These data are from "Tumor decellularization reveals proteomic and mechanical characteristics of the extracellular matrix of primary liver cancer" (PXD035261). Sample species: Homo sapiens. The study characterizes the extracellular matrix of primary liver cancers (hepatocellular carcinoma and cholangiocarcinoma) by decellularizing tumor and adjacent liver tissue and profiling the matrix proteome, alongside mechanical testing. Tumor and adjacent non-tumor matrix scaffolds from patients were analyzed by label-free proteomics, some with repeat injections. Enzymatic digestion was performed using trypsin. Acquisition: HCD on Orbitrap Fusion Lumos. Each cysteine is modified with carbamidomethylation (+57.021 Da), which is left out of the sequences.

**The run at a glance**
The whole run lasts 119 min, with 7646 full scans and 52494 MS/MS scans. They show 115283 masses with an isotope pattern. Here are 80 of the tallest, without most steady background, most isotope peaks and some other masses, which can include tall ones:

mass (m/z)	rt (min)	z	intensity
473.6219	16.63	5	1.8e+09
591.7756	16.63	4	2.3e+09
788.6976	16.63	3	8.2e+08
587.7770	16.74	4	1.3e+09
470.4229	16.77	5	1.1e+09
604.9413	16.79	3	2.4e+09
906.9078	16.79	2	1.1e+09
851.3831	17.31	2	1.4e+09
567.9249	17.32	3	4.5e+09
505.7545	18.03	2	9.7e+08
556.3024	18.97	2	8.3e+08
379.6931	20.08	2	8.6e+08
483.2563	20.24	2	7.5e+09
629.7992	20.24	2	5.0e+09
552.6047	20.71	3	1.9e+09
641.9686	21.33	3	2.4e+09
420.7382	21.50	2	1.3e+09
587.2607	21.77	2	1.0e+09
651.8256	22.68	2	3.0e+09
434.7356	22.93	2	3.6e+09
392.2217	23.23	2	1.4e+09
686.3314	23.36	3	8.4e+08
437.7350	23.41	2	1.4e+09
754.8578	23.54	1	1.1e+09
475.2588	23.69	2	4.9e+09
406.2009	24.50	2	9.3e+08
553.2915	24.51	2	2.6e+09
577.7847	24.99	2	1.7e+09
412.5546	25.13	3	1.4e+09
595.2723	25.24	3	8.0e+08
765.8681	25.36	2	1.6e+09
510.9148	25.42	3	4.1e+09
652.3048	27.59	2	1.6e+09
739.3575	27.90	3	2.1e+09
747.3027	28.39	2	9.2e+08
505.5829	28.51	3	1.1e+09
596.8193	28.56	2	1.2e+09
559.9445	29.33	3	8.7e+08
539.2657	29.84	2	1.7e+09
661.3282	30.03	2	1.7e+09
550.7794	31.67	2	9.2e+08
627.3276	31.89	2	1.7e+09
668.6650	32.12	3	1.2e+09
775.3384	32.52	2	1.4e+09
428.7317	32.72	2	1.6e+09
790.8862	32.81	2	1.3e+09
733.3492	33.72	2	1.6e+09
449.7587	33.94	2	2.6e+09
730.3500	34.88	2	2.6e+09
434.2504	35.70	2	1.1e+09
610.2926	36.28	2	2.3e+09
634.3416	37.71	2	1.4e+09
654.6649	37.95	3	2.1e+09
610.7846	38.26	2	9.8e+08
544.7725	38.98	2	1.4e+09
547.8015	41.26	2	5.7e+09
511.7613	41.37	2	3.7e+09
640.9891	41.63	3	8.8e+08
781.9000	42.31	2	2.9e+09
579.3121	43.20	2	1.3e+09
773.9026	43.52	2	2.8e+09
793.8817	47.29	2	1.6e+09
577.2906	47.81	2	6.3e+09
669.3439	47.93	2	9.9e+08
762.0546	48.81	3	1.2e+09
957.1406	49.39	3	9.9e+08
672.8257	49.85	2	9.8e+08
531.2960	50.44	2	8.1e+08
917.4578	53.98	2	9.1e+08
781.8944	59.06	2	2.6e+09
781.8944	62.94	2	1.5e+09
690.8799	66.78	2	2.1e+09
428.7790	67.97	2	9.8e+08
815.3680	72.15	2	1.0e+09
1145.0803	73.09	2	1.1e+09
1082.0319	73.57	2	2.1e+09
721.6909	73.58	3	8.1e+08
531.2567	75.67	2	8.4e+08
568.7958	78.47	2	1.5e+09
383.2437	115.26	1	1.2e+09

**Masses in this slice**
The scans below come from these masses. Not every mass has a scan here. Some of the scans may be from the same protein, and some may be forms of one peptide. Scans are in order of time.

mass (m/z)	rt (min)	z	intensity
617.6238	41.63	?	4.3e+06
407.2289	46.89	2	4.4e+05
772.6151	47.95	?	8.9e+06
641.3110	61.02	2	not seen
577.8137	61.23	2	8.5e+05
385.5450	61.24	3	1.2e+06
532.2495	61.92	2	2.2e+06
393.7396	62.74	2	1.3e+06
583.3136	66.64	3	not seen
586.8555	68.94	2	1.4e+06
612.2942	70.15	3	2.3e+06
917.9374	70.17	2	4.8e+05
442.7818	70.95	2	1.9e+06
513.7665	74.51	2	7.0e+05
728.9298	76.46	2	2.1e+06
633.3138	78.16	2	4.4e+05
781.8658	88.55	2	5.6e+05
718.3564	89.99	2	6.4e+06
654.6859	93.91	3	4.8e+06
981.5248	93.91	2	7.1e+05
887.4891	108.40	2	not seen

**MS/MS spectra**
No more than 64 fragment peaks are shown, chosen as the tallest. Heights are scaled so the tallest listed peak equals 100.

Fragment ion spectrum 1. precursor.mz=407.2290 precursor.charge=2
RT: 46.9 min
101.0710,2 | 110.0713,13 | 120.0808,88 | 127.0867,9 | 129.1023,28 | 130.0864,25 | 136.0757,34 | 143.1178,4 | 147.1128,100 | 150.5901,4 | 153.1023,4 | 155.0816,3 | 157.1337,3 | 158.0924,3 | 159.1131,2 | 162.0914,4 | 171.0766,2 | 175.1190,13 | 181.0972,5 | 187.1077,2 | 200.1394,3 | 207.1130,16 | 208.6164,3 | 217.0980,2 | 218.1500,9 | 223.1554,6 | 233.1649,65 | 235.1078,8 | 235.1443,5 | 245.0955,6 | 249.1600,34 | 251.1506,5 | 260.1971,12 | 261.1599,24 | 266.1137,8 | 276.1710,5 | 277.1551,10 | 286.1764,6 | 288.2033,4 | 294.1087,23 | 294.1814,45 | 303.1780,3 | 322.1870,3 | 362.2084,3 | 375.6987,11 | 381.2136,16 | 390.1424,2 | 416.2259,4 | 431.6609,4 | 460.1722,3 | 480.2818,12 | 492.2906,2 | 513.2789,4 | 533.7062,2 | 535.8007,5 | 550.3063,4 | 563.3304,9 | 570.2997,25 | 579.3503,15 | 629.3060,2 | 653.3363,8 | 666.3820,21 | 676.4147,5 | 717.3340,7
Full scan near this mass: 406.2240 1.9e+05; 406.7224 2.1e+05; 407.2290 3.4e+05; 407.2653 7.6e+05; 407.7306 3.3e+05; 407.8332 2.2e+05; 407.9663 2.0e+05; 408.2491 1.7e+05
Suggested sequence: FSVVYAK, 95%
Interpreted peaks: 147.11 is y1 | 120.08 is imm(F) | 136.08 is imm(Y) | 129.10 is y1-18 | 130.09 is y1-17 | 666.38 is y6 | 207.11 is a2 | 381.21 is y3 | 579.35 is y5 | 480.28 is y4 | 218.15 is y2 | 235.11 is b2 | 286.18 is internal SVV | 200.14 is y2-18 | 362.21 is internal VVY | 187.11 is internal SV | 217.10 is b2-18 | 159.11 is internal SV-28
Probably mixed in: HLAGLFR (2+), giving 175.12 is y1 | 251.15 is b2 | 322.19 is b3 | 492.29 is b5 | 563.33 is y5 | 676.41 is y6

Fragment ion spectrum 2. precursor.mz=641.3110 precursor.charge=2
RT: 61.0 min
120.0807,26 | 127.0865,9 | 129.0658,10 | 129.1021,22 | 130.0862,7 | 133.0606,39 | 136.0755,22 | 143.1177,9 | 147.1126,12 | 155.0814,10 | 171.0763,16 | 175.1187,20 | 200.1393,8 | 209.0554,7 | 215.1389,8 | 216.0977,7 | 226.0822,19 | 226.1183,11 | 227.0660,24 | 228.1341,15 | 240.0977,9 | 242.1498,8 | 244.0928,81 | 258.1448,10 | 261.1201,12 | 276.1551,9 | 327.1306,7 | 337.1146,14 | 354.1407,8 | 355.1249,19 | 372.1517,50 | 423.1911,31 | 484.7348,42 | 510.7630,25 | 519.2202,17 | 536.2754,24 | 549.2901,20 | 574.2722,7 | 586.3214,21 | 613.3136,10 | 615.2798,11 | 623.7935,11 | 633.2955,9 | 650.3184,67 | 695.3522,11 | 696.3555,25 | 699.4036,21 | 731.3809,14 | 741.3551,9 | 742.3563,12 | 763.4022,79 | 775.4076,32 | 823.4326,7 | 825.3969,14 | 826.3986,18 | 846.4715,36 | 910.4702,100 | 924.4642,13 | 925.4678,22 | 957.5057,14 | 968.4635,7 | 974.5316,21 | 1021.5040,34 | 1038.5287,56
Suggested sequence: DQQFLNLM[Oxidation]EK, 99%
Interpreted peaks: 910.47 is y7 | 244.09 is b2 | 763.40 is y6 | 650.32 is y5 | 1038.53 is y8 | 372.15 is b3 | 846.47 is y7-64 | 1021.50 is y8-17 | 423.19 is y3 | 120.08 is imm(F) | 510.76 is y8-18(2+) | 536.28 is y4 | 227.07 is b2-17 | 129.10 is y1-18 | 974.53 is y8-64 | 699.40 is y6-64 | 586.32 is y5-64 | 355.12 is b3-17 | 226.08 is b2-18 | 519.22 is b4 | 228.13 is internal LN | 147.11 is y1 | 615.28 is b5-17 | 258.14 is y2-18 | 633.30 is y5-17 | 276.16 is y2 | 200.14 is internal LN-28 | 354.14 is b3-18 | 216.10 is a2 | 130.09 is y1-17

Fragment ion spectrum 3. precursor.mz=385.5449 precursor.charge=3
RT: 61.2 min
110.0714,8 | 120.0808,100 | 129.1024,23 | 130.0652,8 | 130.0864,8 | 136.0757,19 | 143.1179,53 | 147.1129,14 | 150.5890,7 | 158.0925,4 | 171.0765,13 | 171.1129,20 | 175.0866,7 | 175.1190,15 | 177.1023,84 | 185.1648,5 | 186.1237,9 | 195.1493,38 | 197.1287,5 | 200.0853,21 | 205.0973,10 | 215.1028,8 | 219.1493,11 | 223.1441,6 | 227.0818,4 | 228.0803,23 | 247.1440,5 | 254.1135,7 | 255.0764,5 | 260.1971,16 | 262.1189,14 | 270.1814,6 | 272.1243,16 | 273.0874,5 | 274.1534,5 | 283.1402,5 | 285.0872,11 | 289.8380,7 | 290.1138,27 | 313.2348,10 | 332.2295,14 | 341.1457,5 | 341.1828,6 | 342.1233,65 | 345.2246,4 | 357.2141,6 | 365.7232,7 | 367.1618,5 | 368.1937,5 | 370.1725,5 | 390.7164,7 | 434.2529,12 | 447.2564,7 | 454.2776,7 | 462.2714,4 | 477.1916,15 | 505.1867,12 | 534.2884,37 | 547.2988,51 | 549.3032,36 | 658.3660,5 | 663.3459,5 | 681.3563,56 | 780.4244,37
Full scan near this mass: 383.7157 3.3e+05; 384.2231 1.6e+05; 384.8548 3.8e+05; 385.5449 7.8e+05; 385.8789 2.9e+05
Suggested sequence: GFGIVFSN[Deamidated]GKK, 99%
Interpreted peaks: 120.08 is imm(F) | 177.10 is a2 | 681.36 is y6 | 143.12 is internal GI-28 | 780.42 is y7 | 534.29 is y5 | 549.30 is y10(2+) | 129.10 is y1-18 | 171.11 is internal GI | 332.23 is y3 | 147.11 is y1 | 262.12 is b3 | 219.15 is internal VF-28 | 205.10 is b2 | 186.12 is internal GK | 130.09 is y1-17 | 447.26 is y4 | 390.72 is y7(2+) | 270.18 is internal GIV | 341.18 is y6(2+) | 663.35 is y6-18 | 247.14 is internal VF

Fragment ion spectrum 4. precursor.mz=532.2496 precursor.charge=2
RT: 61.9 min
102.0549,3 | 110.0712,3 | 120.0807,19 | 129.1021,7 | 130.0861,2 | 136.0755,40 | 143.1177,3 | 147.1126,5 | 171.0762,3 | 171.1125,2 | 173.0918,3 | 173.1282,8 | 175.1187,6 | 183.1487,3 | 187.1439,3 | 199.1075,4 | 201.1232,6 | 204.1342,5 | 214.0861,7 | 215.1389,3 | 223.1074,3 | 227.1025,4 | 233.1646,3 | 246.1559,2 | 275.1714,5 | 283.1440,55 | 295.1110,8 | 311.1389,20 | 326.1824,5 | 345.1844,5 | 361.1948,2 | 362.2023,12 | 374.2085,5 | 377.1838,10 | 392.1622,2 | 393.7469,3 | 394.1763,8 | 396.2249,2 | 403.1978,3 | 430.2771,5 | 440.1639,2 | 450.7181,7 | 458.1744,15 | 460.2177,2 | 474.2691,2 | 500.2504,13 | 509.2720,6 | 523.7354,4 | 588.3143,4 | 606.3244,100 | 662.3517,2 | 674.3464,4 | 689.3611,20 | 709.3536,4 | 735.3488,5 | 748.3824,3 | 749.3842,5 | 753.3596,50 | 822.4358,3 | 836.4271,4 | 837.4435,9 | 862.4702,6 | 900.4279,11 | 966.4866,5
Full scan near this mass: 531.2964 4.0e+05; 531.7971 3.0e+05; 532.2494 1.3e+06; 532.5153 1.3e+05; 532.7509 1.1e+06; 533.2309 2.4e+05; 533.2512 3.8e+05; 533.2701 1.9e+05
Suggested sequence: YFM[Oxidation]PFSAGK, 99%
Interpreted peaks: 606.32 is y6 | 283.14 is a2 | 753.36 is y7 | 136.08 is imm(Y) | 689.36 is y7-64 | 311.14 is b2 | 120.08 is imm(F) | 458.17 is b3 | 500.25 is p-64(2+) | 362.20 is y4 | 900.43 is y8 | 377.18 is y7(2+) | 295.11 is internal FM[Oxidation] | 394.18 is b3-64 | 129.10 is y1-18 | 450.72 is y8(2+) | 509.27 is y5 | 147.11 is y1 | 275.17 is y3 | 345.18 is y7-64(2+) | 204.13 is y2 | 735.35 is y7-18 | 836.43 is y8-64 | 523.74 is p-17(2+) | 588.31 is y6-18 | 173.09 is y4-17(2+) | 403.20 is internal PFSA | 130.09 is y1-17 | 460.22 is internal PFSAG | 440.16 is b3-18 | 392.16 is internal FM[Oxidation]P

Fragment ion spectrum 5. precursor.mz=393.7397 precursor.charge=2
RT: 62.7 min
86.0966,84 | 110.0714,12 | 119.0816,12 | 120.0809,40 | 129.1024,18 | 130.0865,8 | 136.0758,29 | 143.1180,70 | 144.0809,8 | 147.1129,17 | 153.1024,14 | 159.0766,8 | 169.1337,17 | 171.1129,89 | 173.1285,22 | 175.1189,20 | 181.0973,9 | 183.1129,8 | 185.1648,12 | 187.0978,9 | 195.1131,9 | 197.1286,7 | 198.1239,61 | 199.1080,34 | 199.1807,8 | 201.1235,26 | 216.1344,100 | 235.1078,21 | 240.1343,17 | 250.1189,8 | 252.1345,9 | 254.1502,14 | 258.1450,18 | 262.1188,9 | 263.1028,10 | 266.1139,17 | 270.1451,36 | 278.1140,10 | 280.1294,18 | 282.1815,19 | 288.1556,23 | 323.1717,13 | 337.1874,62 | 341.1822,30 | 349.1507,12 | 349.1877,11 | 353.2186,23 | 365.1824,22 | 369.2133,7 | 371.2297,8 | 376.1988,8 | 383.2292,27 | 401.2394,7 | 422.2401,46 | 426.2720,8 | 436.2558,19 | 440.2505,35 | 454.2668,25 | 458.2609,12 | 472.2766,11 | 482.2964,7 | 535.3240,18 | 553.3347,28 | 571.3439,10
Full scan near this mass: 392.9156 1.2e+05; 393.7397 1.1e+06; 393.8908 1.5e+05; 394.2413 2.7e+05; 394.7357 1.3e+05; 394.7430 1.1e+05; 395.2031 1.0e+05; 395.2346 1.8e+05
Suggested sequence: KSLVDPK, 40%; or ISLSAPAK, 10%
More than one peptide fits the precursor and some of the fragments.
Interpreted peaks for the leading candidate: 216.13 is b2 | 86.10 is imm(L/I) | 198.12 is b2-18 | 440.25 is y4-18 | 199.11 is b2-17 | 341.18 is y3-18 | 553.33 is y5-18 | 129.10 is y1-18 | 147.11 is y1 | 458.26 is y4 | 571.34 is y5 | 130.09 is y1-17

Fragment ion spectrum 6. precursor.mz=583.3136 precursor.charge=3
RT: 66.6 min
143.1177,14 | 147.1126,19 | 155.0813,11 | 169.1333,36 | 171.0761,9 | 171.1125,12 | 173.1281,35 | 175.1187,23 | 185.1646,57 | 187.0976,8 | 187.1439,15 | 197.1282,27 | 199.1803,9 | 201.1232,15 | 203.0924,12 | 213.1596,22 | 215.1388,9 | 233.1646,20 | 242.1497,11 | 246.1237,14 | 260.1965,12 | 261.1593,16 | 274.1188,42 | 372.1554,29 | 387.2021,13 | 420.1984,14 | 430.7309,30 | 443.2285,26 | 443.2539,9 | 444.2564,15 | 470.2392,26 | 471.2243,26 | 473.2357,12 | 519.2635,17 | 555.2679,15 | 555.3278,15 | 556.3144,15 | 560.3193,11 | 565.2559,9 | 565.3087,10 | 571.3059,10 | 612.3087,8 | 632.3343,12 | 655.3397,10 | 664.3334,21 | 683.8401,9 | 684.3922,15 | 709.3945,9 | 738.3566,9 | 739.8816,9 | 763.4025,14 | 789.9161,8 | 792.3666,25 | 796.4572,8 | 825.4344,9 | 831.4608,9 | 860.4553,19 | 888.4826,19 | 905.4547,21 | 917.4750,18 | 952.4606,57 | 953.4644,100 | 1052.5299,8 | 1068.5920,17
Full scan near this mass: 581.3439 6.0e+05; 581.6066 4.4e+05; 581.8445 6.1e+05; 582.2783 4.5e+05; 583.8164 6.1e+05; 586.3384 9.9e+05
Suggested sequence: IAKEEIFGPVQ[Deamidated]QIM[Oxidation]K, 55%; or IAKEEIFGPVQQ[Deamidated]IM[Oxidation]K, 30%
The doubt is over which residue is modified.
Interpreted peaks for the leading candidate: 430.73 is y7(2+) | 664.33 is y5 | 147.11 is y1 | 860.46 is y7 | 888.48 is b8 | 917.48 is y8 | 684.39 is b6 | 763.40 is y6 | 571.31 is b5 | 831.46 is b7 | 796.46 is y7-64

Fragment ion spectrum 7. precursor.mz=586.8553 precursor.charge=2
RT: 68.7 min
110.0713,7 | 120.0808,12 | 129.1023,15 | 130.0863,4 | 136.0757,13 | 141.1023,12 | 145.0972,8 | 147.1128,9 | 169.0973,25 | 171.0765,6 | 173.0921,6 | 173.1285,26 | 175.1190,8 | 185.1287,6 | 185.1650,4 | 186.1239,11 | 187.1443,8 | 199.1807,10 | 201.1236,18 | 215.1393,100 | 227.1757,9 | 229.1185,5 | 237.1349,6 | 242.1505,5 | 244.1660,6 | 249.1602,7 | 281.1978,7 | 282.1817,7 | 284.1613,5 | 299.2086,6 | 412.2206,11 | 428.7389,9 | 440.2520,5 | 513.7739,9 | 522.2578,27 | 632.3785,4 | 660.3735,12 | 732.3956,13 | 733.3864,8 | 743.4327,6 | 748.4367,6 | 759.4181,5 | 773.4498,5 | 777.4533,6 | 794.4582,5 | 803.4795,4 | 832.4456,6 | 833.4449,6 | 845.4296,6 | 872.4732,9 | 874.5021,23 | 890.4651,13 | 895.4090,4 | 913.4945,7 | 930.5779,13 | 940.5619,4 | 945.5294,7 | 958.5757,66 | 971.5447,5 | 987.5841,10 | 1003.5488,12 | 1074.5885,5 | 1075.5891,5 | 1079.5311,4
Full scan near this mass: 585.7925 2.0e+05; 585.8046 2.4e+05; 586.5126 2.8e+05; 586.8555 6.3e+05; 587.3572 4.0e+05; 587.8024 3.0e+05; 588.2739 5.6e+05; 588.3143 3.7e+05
Suggested sequence: GKLPPGPTPLPV, 80%
Interpreted peaks: 215.14 is y2 | 958.58 is b10 | 169.10 is b2-17 | 874.50 is y9 | 930.58 is a10 | 186.12 is b2 | 987.58 is y10 | 281.20 is b3-18 | 282.18 is b3-17 | 777.45 is y8 | 748.44 is b8 | 299.21 is b3 | 940.56 is b10-18

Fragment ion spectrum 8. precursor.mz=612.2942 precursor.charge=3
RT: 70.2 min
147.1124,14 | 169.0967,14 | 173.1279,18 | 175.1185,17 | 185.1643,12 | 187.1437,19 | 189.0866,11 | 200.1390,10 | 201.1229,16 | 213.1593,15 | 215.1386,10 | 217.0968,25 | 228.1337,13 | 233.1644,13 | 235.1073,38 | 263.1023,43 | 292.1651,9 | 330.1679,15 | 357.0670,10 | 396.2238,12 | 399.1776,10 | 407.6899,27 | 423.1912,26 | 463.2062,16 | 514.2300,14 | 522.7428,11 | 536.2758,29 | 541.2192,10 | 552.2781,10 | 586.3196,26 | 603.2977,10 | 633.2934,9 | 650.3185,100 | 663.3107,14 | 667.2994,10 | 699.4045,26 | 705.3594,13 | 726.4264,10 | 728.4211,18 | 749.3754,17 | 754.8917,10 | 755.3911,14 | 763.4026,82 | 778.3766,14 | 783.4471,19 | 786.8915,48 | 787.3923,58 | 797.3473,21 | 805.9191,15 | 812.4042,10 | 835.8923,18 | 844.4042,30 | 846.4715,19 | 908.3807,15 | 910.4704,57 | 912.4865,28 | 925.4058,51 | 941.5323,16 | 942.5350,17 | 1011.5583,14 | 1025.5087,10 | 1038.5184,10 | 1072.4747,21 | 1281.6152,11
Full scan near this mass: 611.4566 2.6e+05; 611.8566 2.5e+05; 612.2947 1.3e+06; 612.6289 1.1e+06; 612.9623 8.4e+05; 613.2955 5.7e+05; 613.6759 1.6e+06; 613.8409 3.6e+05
Against scan 2, the neutral mass is about 553.25 Da heavier. Recurring here: that scan's y1, y3, y4, y5, y6 and y7. Shifted by that mass: that scan's b2 to 797.35 (b6 here), b3 to 925.41 (b7 here), b4 to 1072.47 (b8 here).
Suggested sequence: FDYKDQQFLNLM[Oxidation]EK, 99%
Interpreted peaks: 650.32 is y5 | 763.40 is y6 | 787.39 is y12(2+) isotope | 910.47 is y7 | 925.41 is b7 | 786.89 is y12(2+) | 263.10 is b2 | 235.11 is a2 | 844.40 is y13(2+) | 536.28 is y4 | 586.32 is y5-64 | 423.19 is y3 | 699.40 is y6-64 | 1072.47 is b8 | 797.35 is b6 | 846.47 is y7-64 | 463.21 is b7(2+) | 908.38 is b7-17 | 778.38 is y12-17(2+) | 755.39 is y12-64(2+) isotope | 147.11 is y1 | 228.13 is internal LN | 705.36 is y11(2+) | 1281.62 is y10 | 754.89 is y12-64(2+) | 399.18 is b6(2+) | 812.40 is y13-64(2+) | 200.14 is internal LN-28 | 292.17 is internal YK | 633.29 is y5-17

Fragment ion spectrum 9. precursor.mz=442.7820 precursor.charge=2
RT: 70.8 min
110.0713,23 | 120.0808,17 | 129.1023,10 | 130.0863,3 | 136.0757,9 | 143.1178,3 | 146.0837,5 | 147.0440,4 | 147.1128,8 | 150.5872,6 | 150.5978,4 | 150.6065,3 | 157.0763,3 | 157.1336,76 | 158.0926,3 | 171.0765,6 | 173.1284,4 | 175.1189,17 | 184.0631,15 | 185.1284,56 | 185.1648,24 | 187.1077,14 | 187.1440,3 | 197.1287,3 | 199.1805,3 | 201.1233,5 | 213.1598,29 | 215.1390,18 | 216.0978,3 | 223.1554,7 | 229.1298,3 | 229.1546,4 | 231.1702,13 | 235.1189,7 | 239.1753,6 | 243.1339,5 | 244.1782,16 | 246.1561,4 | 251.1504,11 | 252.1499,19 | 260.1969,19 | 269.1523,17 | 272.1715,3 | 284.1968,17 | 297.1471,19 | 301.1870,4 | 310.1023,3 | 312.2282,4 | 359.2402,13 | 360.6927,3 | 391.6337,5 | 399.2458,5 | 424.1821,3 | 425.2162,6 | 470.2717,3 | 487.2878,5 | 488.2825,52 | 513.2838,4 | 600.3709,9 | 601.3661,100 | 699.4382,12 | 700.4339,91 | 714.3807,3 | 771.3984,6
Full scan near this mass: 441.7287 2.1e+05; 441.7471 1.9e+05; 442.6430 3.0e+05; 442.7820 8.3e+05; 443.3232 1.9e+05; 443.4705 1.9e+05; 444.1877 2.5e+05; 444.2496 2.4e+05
Suggested sequence: ALVLAQ[Deamidated]IR, 90%
Interpreted peaks: 601.37 is y5 | 700.43 is y6 | 157.13 is a2 | 185.13 is b2 | 488.28 is y4 | 213.16 is internal LV | 185.16 is internal LV-28 | 215.14 is internal Q[Deamidated]I-28 | 175.12 is y1 | 284.20 is b3 | 243.13 is internal Q[Deamidated]I | 301.19 is y5(2+) | 158.09 is y1-17 | 470.27 is y4-18

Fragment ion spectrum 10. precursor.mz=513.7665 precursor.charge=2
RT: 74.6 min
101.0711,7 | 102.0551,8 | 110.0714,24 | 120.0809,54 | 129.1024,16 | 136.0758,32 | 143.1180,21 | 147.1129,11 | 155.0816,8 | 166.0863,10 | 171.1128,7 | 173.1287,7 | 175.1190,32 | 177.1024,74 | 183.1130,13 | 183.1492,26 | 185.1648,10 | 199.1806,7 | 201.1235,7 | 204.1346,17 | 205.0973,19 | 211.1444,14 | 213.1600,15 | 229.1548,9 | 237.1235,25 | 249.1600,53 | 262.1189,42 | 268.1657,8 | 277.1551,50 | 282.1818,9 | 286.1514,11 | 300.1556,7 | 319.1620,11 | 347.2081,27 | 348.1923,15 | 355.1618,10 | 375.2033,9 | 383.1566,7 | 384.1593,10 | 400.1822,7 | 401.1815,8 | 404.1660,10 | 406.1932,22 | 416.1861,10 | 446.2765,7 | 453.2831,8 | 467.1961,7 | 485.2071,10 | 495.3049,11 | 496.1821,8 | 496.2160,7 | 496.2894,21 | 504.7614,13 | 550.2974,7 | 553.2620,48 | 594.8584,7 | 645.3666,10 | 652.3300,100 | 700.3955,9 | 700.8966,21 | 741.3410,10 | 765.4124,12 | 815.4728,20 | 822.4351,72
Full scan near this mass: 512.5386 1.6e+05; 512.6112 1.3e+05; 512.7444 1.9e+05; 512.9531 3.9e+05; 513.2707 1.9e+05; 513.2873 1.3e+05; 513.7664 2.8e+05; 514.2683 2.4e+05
Relative to scan 3, the neutral mass is about 128.09 Da lighter. The peaks in common include scan 3's b2, b3 and y1. Moved by the same mass: that scan's y3 to 204.13 (y2 here), y4 to 319.16 (y3 here), y5 to 406.19 (y4 here), y6 to 553.26 (y5 here), y7 to 652.33 (y6 here).
Suggested sequence: GFGIVFSN[Deamidated]GK, 99%
Interpreted peaks: 652.33 is y6 | 177.10 is a2 | 822.44 is y8 | 120.08 is imm(F) | 553.26 is y5 | 262.12 is b3 | 347.21 is a4 | 406.19 is y4 | 143.12 is internal GI-28 | 205.10 is b2 | 204.13 is y2 | 129.10 is y1-18 | 213.16 is internal IV | 504.76 is p-18(2+) | 765.41 is y7 | 319.16 is y3 | 147.11 is y1 | 185.16 is internal IV-28 | 375.20 is b4 | 171.11 is internal GI

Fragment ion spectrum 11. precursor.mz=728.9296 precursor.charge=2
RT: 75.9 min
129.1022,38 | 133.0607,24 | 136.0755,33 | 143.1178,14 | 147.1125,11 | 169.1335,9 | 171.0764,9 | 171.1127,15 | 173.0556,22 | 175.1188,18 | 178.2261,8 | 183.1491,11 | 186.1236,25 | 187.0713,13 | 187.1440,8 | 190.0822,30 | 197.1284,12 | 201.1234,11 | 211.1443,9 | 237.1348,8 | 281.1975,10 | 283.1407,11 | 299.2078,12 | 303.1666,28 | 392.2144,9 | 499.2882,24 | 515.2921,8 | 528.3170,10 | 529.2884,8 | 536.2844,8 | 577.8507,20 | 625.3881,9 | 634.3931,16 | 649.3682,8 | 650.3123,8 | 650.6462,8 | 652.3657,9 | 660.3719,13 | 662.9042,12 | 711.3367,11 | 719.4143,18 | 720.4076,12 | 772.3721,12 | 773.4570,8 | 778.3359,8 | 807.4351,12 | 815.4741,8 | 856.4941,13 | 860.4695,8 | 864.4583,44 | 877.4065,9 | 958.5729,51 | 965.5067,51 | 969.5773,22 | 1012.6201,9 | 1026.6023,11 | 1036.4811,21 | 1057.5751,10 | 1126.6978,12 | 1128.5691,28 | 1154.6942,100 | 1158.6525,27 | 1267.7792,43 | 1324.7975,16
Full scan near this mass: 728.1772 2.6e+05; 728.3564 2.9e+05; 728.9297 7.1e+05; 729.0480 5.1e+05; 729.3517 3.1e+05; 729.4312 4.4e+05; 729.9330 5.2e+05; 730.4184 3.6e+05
Suggested sequence: GKLPPGPTPLPVIGN, 99%
Interpreted peaks: 1154.69 is b12 | 958.57 is b10 | 1267.78 is b13 | 190.08 is y2 | 303.17 is y3 | 1158.65 is y12 | 186.12 is b2 | 133.06 is y1 | 499.29 is y5 | 173.06 is y2-17 | 577.85 is b12(2+) | 634.39 is b13(2+) | 1324.80 is b14 | 171.11 is internal IG | 143.12 is internal IG-28 | 197.13 is internal PV | 662.90 is b14(2+) | 299.21 is b3 | 1126.70 is a12 | 183.15 is internal LP-28 | 528.32 is b11(2+) | 281.20 is b3-18 | 211.14 is internal LP | 169.13 is internal PV-28 | 625.39 is b13-18(2+)

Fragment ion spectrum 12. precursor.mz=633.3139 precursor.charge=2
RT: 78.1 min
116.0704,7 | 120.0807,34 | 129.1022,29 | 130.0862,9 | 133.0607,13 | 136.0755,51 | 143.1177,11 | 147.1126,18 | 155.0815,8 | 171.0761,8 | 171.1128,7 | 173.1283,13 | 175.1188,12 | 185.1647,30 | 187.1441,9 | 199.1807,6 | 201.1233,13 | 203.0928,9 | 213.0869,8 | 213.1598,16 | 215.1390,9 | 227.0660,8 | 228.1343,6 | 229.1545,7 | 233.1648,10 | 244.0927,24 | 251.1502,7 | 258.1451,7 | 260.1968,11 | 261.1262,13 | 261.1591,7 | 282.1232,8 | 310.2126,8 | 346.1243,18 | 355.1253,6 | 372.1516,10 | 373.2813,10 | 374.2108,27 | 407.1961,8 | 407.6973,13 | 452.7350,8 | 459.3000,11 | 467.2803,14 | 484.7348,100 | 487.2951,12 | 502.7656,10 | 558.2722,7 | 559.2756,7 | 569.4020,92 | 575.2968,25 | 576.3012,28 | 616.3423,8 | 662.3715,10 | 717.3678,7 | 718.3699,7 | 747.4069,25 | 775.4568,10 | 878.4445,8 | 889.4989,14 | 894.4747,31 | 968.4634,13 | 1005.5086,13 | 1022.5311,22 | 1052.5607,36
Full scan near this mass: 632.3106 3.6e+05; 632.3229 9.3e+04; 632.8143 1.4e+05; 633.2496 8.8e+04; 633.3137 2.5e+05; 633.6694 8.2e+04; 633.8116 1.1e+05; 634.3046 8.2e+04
Against scan 2, this peptide measures about 15.99 Da lighter. The peaks in common include scan 2's b2, b3 and y1. Shifted by that mass: that scan's y3 to 407.20, y6 to 747.41, y7 to 894.47, y8 to 1022.53.
Suggested sequence: DQQFLNLMEK, 99%
Interpreted peaks: 120.08 is imm(F) | 894.47 is y7 | 129.10 is y1-18 | 374.21 is y6(2+) | 747.41 is y6 | 244.09 is b2 | 1022.53 is y8 | 147.11 is y1 | 1005.51 is y8-17 | 502.77 is y8-18(2+) | 372.15 is b3 | 130.09 is y1-17 | 227.07 is b2-17 | 407.20 is y3 | 258.15 is y2-18 | 355.13 is b3-17

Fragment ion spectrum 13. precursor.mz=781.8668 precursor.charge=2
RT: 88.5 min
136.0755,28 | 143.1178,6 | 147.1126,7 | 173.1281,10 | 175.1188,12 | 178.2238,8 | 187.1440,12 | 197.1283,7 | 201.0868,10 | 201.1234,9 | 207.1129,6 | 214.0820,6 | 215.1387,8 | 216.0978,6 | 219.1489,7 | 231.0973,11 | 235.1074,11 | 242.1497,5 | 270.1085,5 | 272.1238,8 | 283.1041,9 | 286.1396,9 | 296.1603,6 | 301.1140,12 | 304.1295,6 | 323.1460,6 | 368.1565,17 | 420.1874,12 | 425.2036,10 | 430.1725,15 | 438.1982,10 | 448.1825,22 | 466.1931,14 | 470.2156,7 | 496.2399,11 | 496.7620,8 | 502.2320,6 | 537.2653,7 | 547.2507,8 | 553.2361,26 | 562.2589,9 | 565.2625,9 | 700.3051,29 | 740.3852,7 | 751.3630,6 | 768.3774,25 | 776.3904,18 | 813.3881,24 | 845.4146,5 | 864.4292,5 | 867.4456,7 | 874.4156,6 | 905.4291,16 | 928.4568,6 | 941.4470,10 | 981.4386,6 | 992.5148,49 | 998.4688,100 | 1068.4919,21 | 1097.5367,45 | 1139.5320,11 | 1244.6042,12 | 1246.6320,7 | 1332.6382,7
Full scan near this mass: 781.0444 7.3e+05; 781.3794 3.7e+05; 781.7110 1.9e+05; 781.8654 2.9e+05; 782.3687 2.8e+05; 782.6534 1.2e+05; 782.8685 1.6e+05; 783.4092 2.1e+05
Suggested sequence: SGSSFVGQLFGQHPD, 99%
Interpreted peaks: 998.47 is y9 | 1097.54 is y10 | 700.31 is y6 | 553.24 is y5 | 813.39 is y7 | 448.18 is b5-18 | 368.16 is y3 | 466.19 is b5 | 1244.60 is y11 | 301.11 is b4-18 | 235.11 is internal SF | 231.10 is y2 | 438.20 is a5 | 941.45 is y8 | 565.26 is b6 | 547.25 is b6-18 | 470.22 is internal FGQH | 1332.64 is b13 | 537.27 is a6 | 214.08 is b3-18 | 323.15 is internal GQH | 207.11 is internal SF-28 | 981.44 is y9-17 | 242.15 is internal QL | 845.41 is b9-18

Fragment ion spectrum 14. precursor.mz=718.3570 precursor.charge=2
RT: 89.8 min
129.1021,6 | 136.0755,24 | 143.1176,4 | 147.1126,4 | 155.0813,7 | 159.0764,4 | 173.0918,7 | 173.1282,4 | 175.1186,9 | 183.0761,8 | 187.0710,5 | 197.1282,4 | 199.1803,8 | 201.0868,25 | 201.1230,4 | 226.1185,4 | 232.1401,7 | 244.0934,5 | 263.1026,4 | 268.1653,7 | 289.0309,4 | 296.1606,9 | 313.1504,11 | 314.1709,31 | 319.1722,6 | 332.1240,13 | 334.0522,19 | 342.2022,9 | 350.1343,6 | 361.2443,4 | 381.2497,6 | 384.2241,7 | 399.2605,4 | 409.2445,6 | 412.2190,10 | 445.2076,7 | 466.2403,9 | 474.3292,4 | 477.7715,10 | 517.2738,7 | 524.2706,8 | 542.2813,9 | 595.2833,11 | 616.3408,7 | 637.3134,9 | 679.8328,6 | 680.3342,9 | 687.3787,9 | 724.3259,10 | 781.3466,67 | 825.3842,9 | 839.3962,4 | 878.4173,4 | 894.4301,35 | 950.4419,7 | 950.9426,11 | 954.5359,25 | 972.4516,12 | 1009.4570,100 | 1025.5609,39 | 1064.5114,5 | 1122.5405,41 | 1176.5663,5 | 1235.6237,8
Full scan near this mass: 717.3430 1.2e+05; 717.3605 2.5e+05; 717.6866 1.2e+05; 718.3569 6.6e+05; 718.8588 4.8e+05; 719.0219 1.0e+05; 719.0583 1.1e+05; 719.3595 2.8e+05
Suggested sequence: EALIDLGEEFSGR, 99%
Interpreted peaks: 1009.46 is y9 | 781.35 is y7 | 1122.54 is y10 | 894.43 is y8 | 314.17 is b3 | 201.09 is b2 | 595.28 is y5 | 724.33 is y6 | 542.28 is b5 | 175.12 is y1 | 296.16 is b3-18 | 342.20 is internal LID | 466.24 is y4 | 524.27 is b5-18 | 1235.62 is y11 | 183.08 is b2-18 | 232.14 is y2 | 173.09 is a2 | 319.17 is y3 | 409.24 is b4-18 | 187.07 is internal GE | 159.08 is internal GE-28

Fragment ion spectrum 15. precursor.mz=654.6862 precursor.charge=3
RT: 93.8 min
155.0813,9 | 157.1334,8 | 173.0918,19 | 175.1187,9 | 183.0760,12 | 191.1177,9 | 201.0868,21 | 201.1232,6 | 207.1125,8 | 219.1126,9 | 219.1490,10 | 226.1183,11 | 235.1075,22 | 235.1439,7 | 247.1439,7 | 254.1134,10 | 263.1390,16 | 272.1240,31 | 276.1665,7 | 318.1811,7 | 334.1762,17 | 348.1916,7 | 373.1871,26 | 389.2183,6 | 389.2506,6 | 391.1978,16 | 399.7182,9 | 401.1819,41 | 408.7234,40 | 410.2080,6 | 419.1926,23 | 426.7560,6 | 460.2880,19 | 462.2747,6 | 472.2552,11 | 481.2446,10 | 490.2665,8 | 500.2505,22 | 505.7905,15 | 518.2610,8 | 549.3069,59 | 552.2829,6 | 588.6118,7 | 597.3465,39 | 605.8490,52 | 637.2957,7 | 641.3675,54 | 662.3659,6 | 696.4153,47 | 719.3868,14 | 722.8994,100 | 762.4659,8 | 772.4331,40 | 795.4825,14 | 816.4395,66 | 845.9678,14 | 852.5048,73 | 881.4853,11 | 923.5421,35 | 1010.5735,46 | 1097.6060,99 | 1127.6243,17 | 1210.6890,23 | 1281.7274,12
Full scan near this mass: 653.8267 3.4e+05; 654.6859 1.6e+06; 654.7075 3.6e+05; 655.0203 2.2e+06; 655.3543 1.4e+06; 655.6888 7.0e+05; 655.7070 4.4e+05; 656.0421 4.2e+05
Suggested sequence: EAAFVYAISSAGVVHAITR, 99%
Interpreted peaks: 722.90 is y14(2+) | 1097.61 is y11 | 852.50 is y8 | 549.31 is y11(2+) | 641.37 is y13(2+) | 605.85 is y12(2+) | 696.42 is y6 | 1010.57 is y10 | 401.18 is b4-18 | 772.43 is y15(2+) | 597.35 is y5 | 923.54 is y9 | 272.12 is b3 | 1210.69 is y12 | 419.19 is b4 | 500.25 is b5-18 | 235.11 is internal YA | 201.09 is b2 | 173.09 is a2 | 460.29 is y4 | 334.18 is internal VYA | 263.14 is internal VY | 391.20 is a4 | 505.79 is y10(2+) | 845.97 is y16(2+) | 795.48 is y7 | 183.08 is b2-18 | 1281.73 is y13 | 881.49 is y17(2+) | 254.11 is b3-18 | 481.24 is internal AFVY | 219.15 is internal FV-28 | 175.12 is y1 | 219.11 is internal AF | 191.12 is internal AF-28 | 207.11 is internal YA-28 | 490.27 is a5 | 518.26 is b5 | 318.18 is internal AFV | 276.17 is y2 | 235.14 is internal VY-28 | 247.14 is internal FV | 348.19 is internal YAI | 426.76 is y8(2+) | 389.25 is y3 | 201.12 is internal IS | 389.22 is internal AAFV | 462.27 is y9(2+) | 410.21 is internal FVY

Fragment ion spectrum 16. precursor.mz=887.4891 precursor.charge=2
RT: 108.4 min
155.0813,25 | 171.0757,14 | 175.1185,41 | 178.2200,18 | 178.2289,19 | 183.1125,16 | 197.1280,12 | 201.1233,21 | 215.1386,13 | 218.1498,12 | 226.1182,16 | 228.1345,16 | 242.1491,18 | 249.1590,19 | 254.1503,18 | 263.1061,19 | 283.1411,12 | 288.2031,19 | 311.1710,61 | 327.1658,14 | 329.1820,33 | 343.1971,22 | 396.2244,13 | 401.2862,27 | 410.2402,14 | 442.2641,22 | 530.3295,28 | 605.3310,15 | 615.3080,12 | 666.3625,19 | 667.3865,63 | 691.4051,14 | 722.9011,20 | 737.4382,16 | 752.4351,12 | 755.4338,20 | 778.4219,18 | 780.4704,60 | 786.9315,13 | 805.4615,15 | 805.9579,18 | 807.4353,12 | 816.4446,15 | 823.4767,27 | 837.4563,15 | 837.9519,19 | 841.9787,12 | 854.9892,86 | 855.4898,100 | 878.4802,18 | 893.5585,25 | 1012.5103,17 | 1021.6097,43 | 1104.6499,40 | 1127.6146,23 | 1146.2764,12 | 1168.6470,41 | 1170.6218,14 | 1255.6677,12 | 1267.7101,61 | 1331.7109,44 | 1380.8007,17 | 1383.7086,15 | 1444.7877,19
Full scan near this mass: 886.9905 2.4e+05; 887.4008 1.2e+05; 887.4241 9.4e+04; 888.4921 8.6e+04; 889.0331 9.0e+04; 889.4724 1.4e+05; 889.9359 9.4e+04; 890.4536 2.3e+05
Suggested sequence: VTQLYM[Oxidation]QLLHEIIR isolated at M+1, 99%
Interpreted peaks: 855.49 is p-64(2+) isotope | 854.99 is p-64(2+) | 667.39 is y5 | 1267.71 is y10-64 | 311.17 is b3-18 | 780.47 is y6 | 1331.71 is y10 | 1021.61 is y8 | 1168.65 is y9 | 175.12 is y1 | 1104.65 is y9-64 | 329.18 is b3 | 530.33 is y4 | 401.29 is y3 | 893.56 is y7 | 343.20 is internal TQL | 442.26 is b4 | 201.12 is b2 | 722.90 is y11(2+) | 288.20 is y2 | 1444.79 is y11 | 837.95 is y13(2+) isotope | 666.36 is y10(2+) | 778.42 is y12-17(2+) | 878.48 is p-17(2+) | 242.15 is internal QL | 1380.80 is y11-64 | 183.11 is b2-18 | 837.46 is y13(2+) | 605.33 is b5 | 786.93 is y12(2+)

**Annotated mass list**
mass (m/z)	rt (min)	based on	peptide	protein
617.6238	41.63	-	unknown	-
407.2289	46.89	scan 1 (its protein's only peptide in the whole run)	FSVVYAK	AHSG (rests on one peptide)
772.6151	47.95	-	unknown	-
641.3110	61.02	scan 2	DQQFLNLM[Oxidation]EK	CYP2C9 (or a close relative)
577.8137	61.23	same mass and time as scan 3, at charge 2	GFGIVFSN[Deamidated]GKK	CYP2C9
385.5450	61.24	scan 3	GFGIVFSN[Deamidated]GKK	CYP2C9
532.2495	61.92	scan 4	YFM[Oxidation]PFSAGK	CYP2C9 (or a close relative)
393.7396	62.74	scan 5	KSLVDPK (only a guess)	CYP2C9, if the peptide is right
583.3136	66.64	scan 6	IAKEEIFGPVQ[Deamidated]QIM[Oxidation]K (site uncertain)	ALDH1A1
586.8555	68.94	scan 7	GKLPPGPTPLPV (uncertain)	CYP2C9 (or a close relative), if the peptide is right
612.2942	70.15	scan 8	FDYKDQQFLNLM[Oxidation]EK	CYP2C9 (or a close relative)
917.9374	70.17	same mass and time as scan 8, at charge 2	FDYKDQQFLNLM[Oxidation]EK	CYP2C9 (or a close relative)
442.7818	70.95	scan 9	ALVLAQ[Deamidated]IR	ELP1
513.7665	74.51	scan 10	GFGIVFSN[Deamidated]GK	CYP2C9 (or a close relative)
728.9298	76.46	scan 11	GKLPPGPTPLPVIGN	CYP2C9 (or a close relative)
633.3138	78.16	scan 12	DQQFLNLMEK	CYP2C9 (or a close relative)
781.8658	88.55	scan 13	SGSSFVGQLFGQHPD	CHST4
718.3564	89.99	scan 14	EALIDLGEEFSGR	CYP2C9 (or a close relative)
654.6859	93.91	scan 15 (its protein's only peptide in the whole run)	EAAFVYAISSAGVVHAITR	WNT2B (rests on one peptide)
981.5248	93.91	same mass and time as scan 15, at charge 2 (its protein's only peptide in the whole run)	EAAFVYAISSAGVVHAITR	WNT2B (rests on one peptide)
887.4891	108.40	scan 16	VTQLYM[Oxidation]QLLHEIIR isolated at M+1	ANGPTL2 (or a close relative)

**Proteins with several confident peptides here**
- Scans 2, 3, 4, 8, 10, 11, 12 and 14: 7 peptides of Cytochrome P450 2C9 (CYP2C9, P11712). These scans cover residues 27-41, 85-97, 109-119, 187-200 and 424-432 of its 490 residues. 6 of the peptides could also come from a close relative. Scans 5 and 7 may belong here too.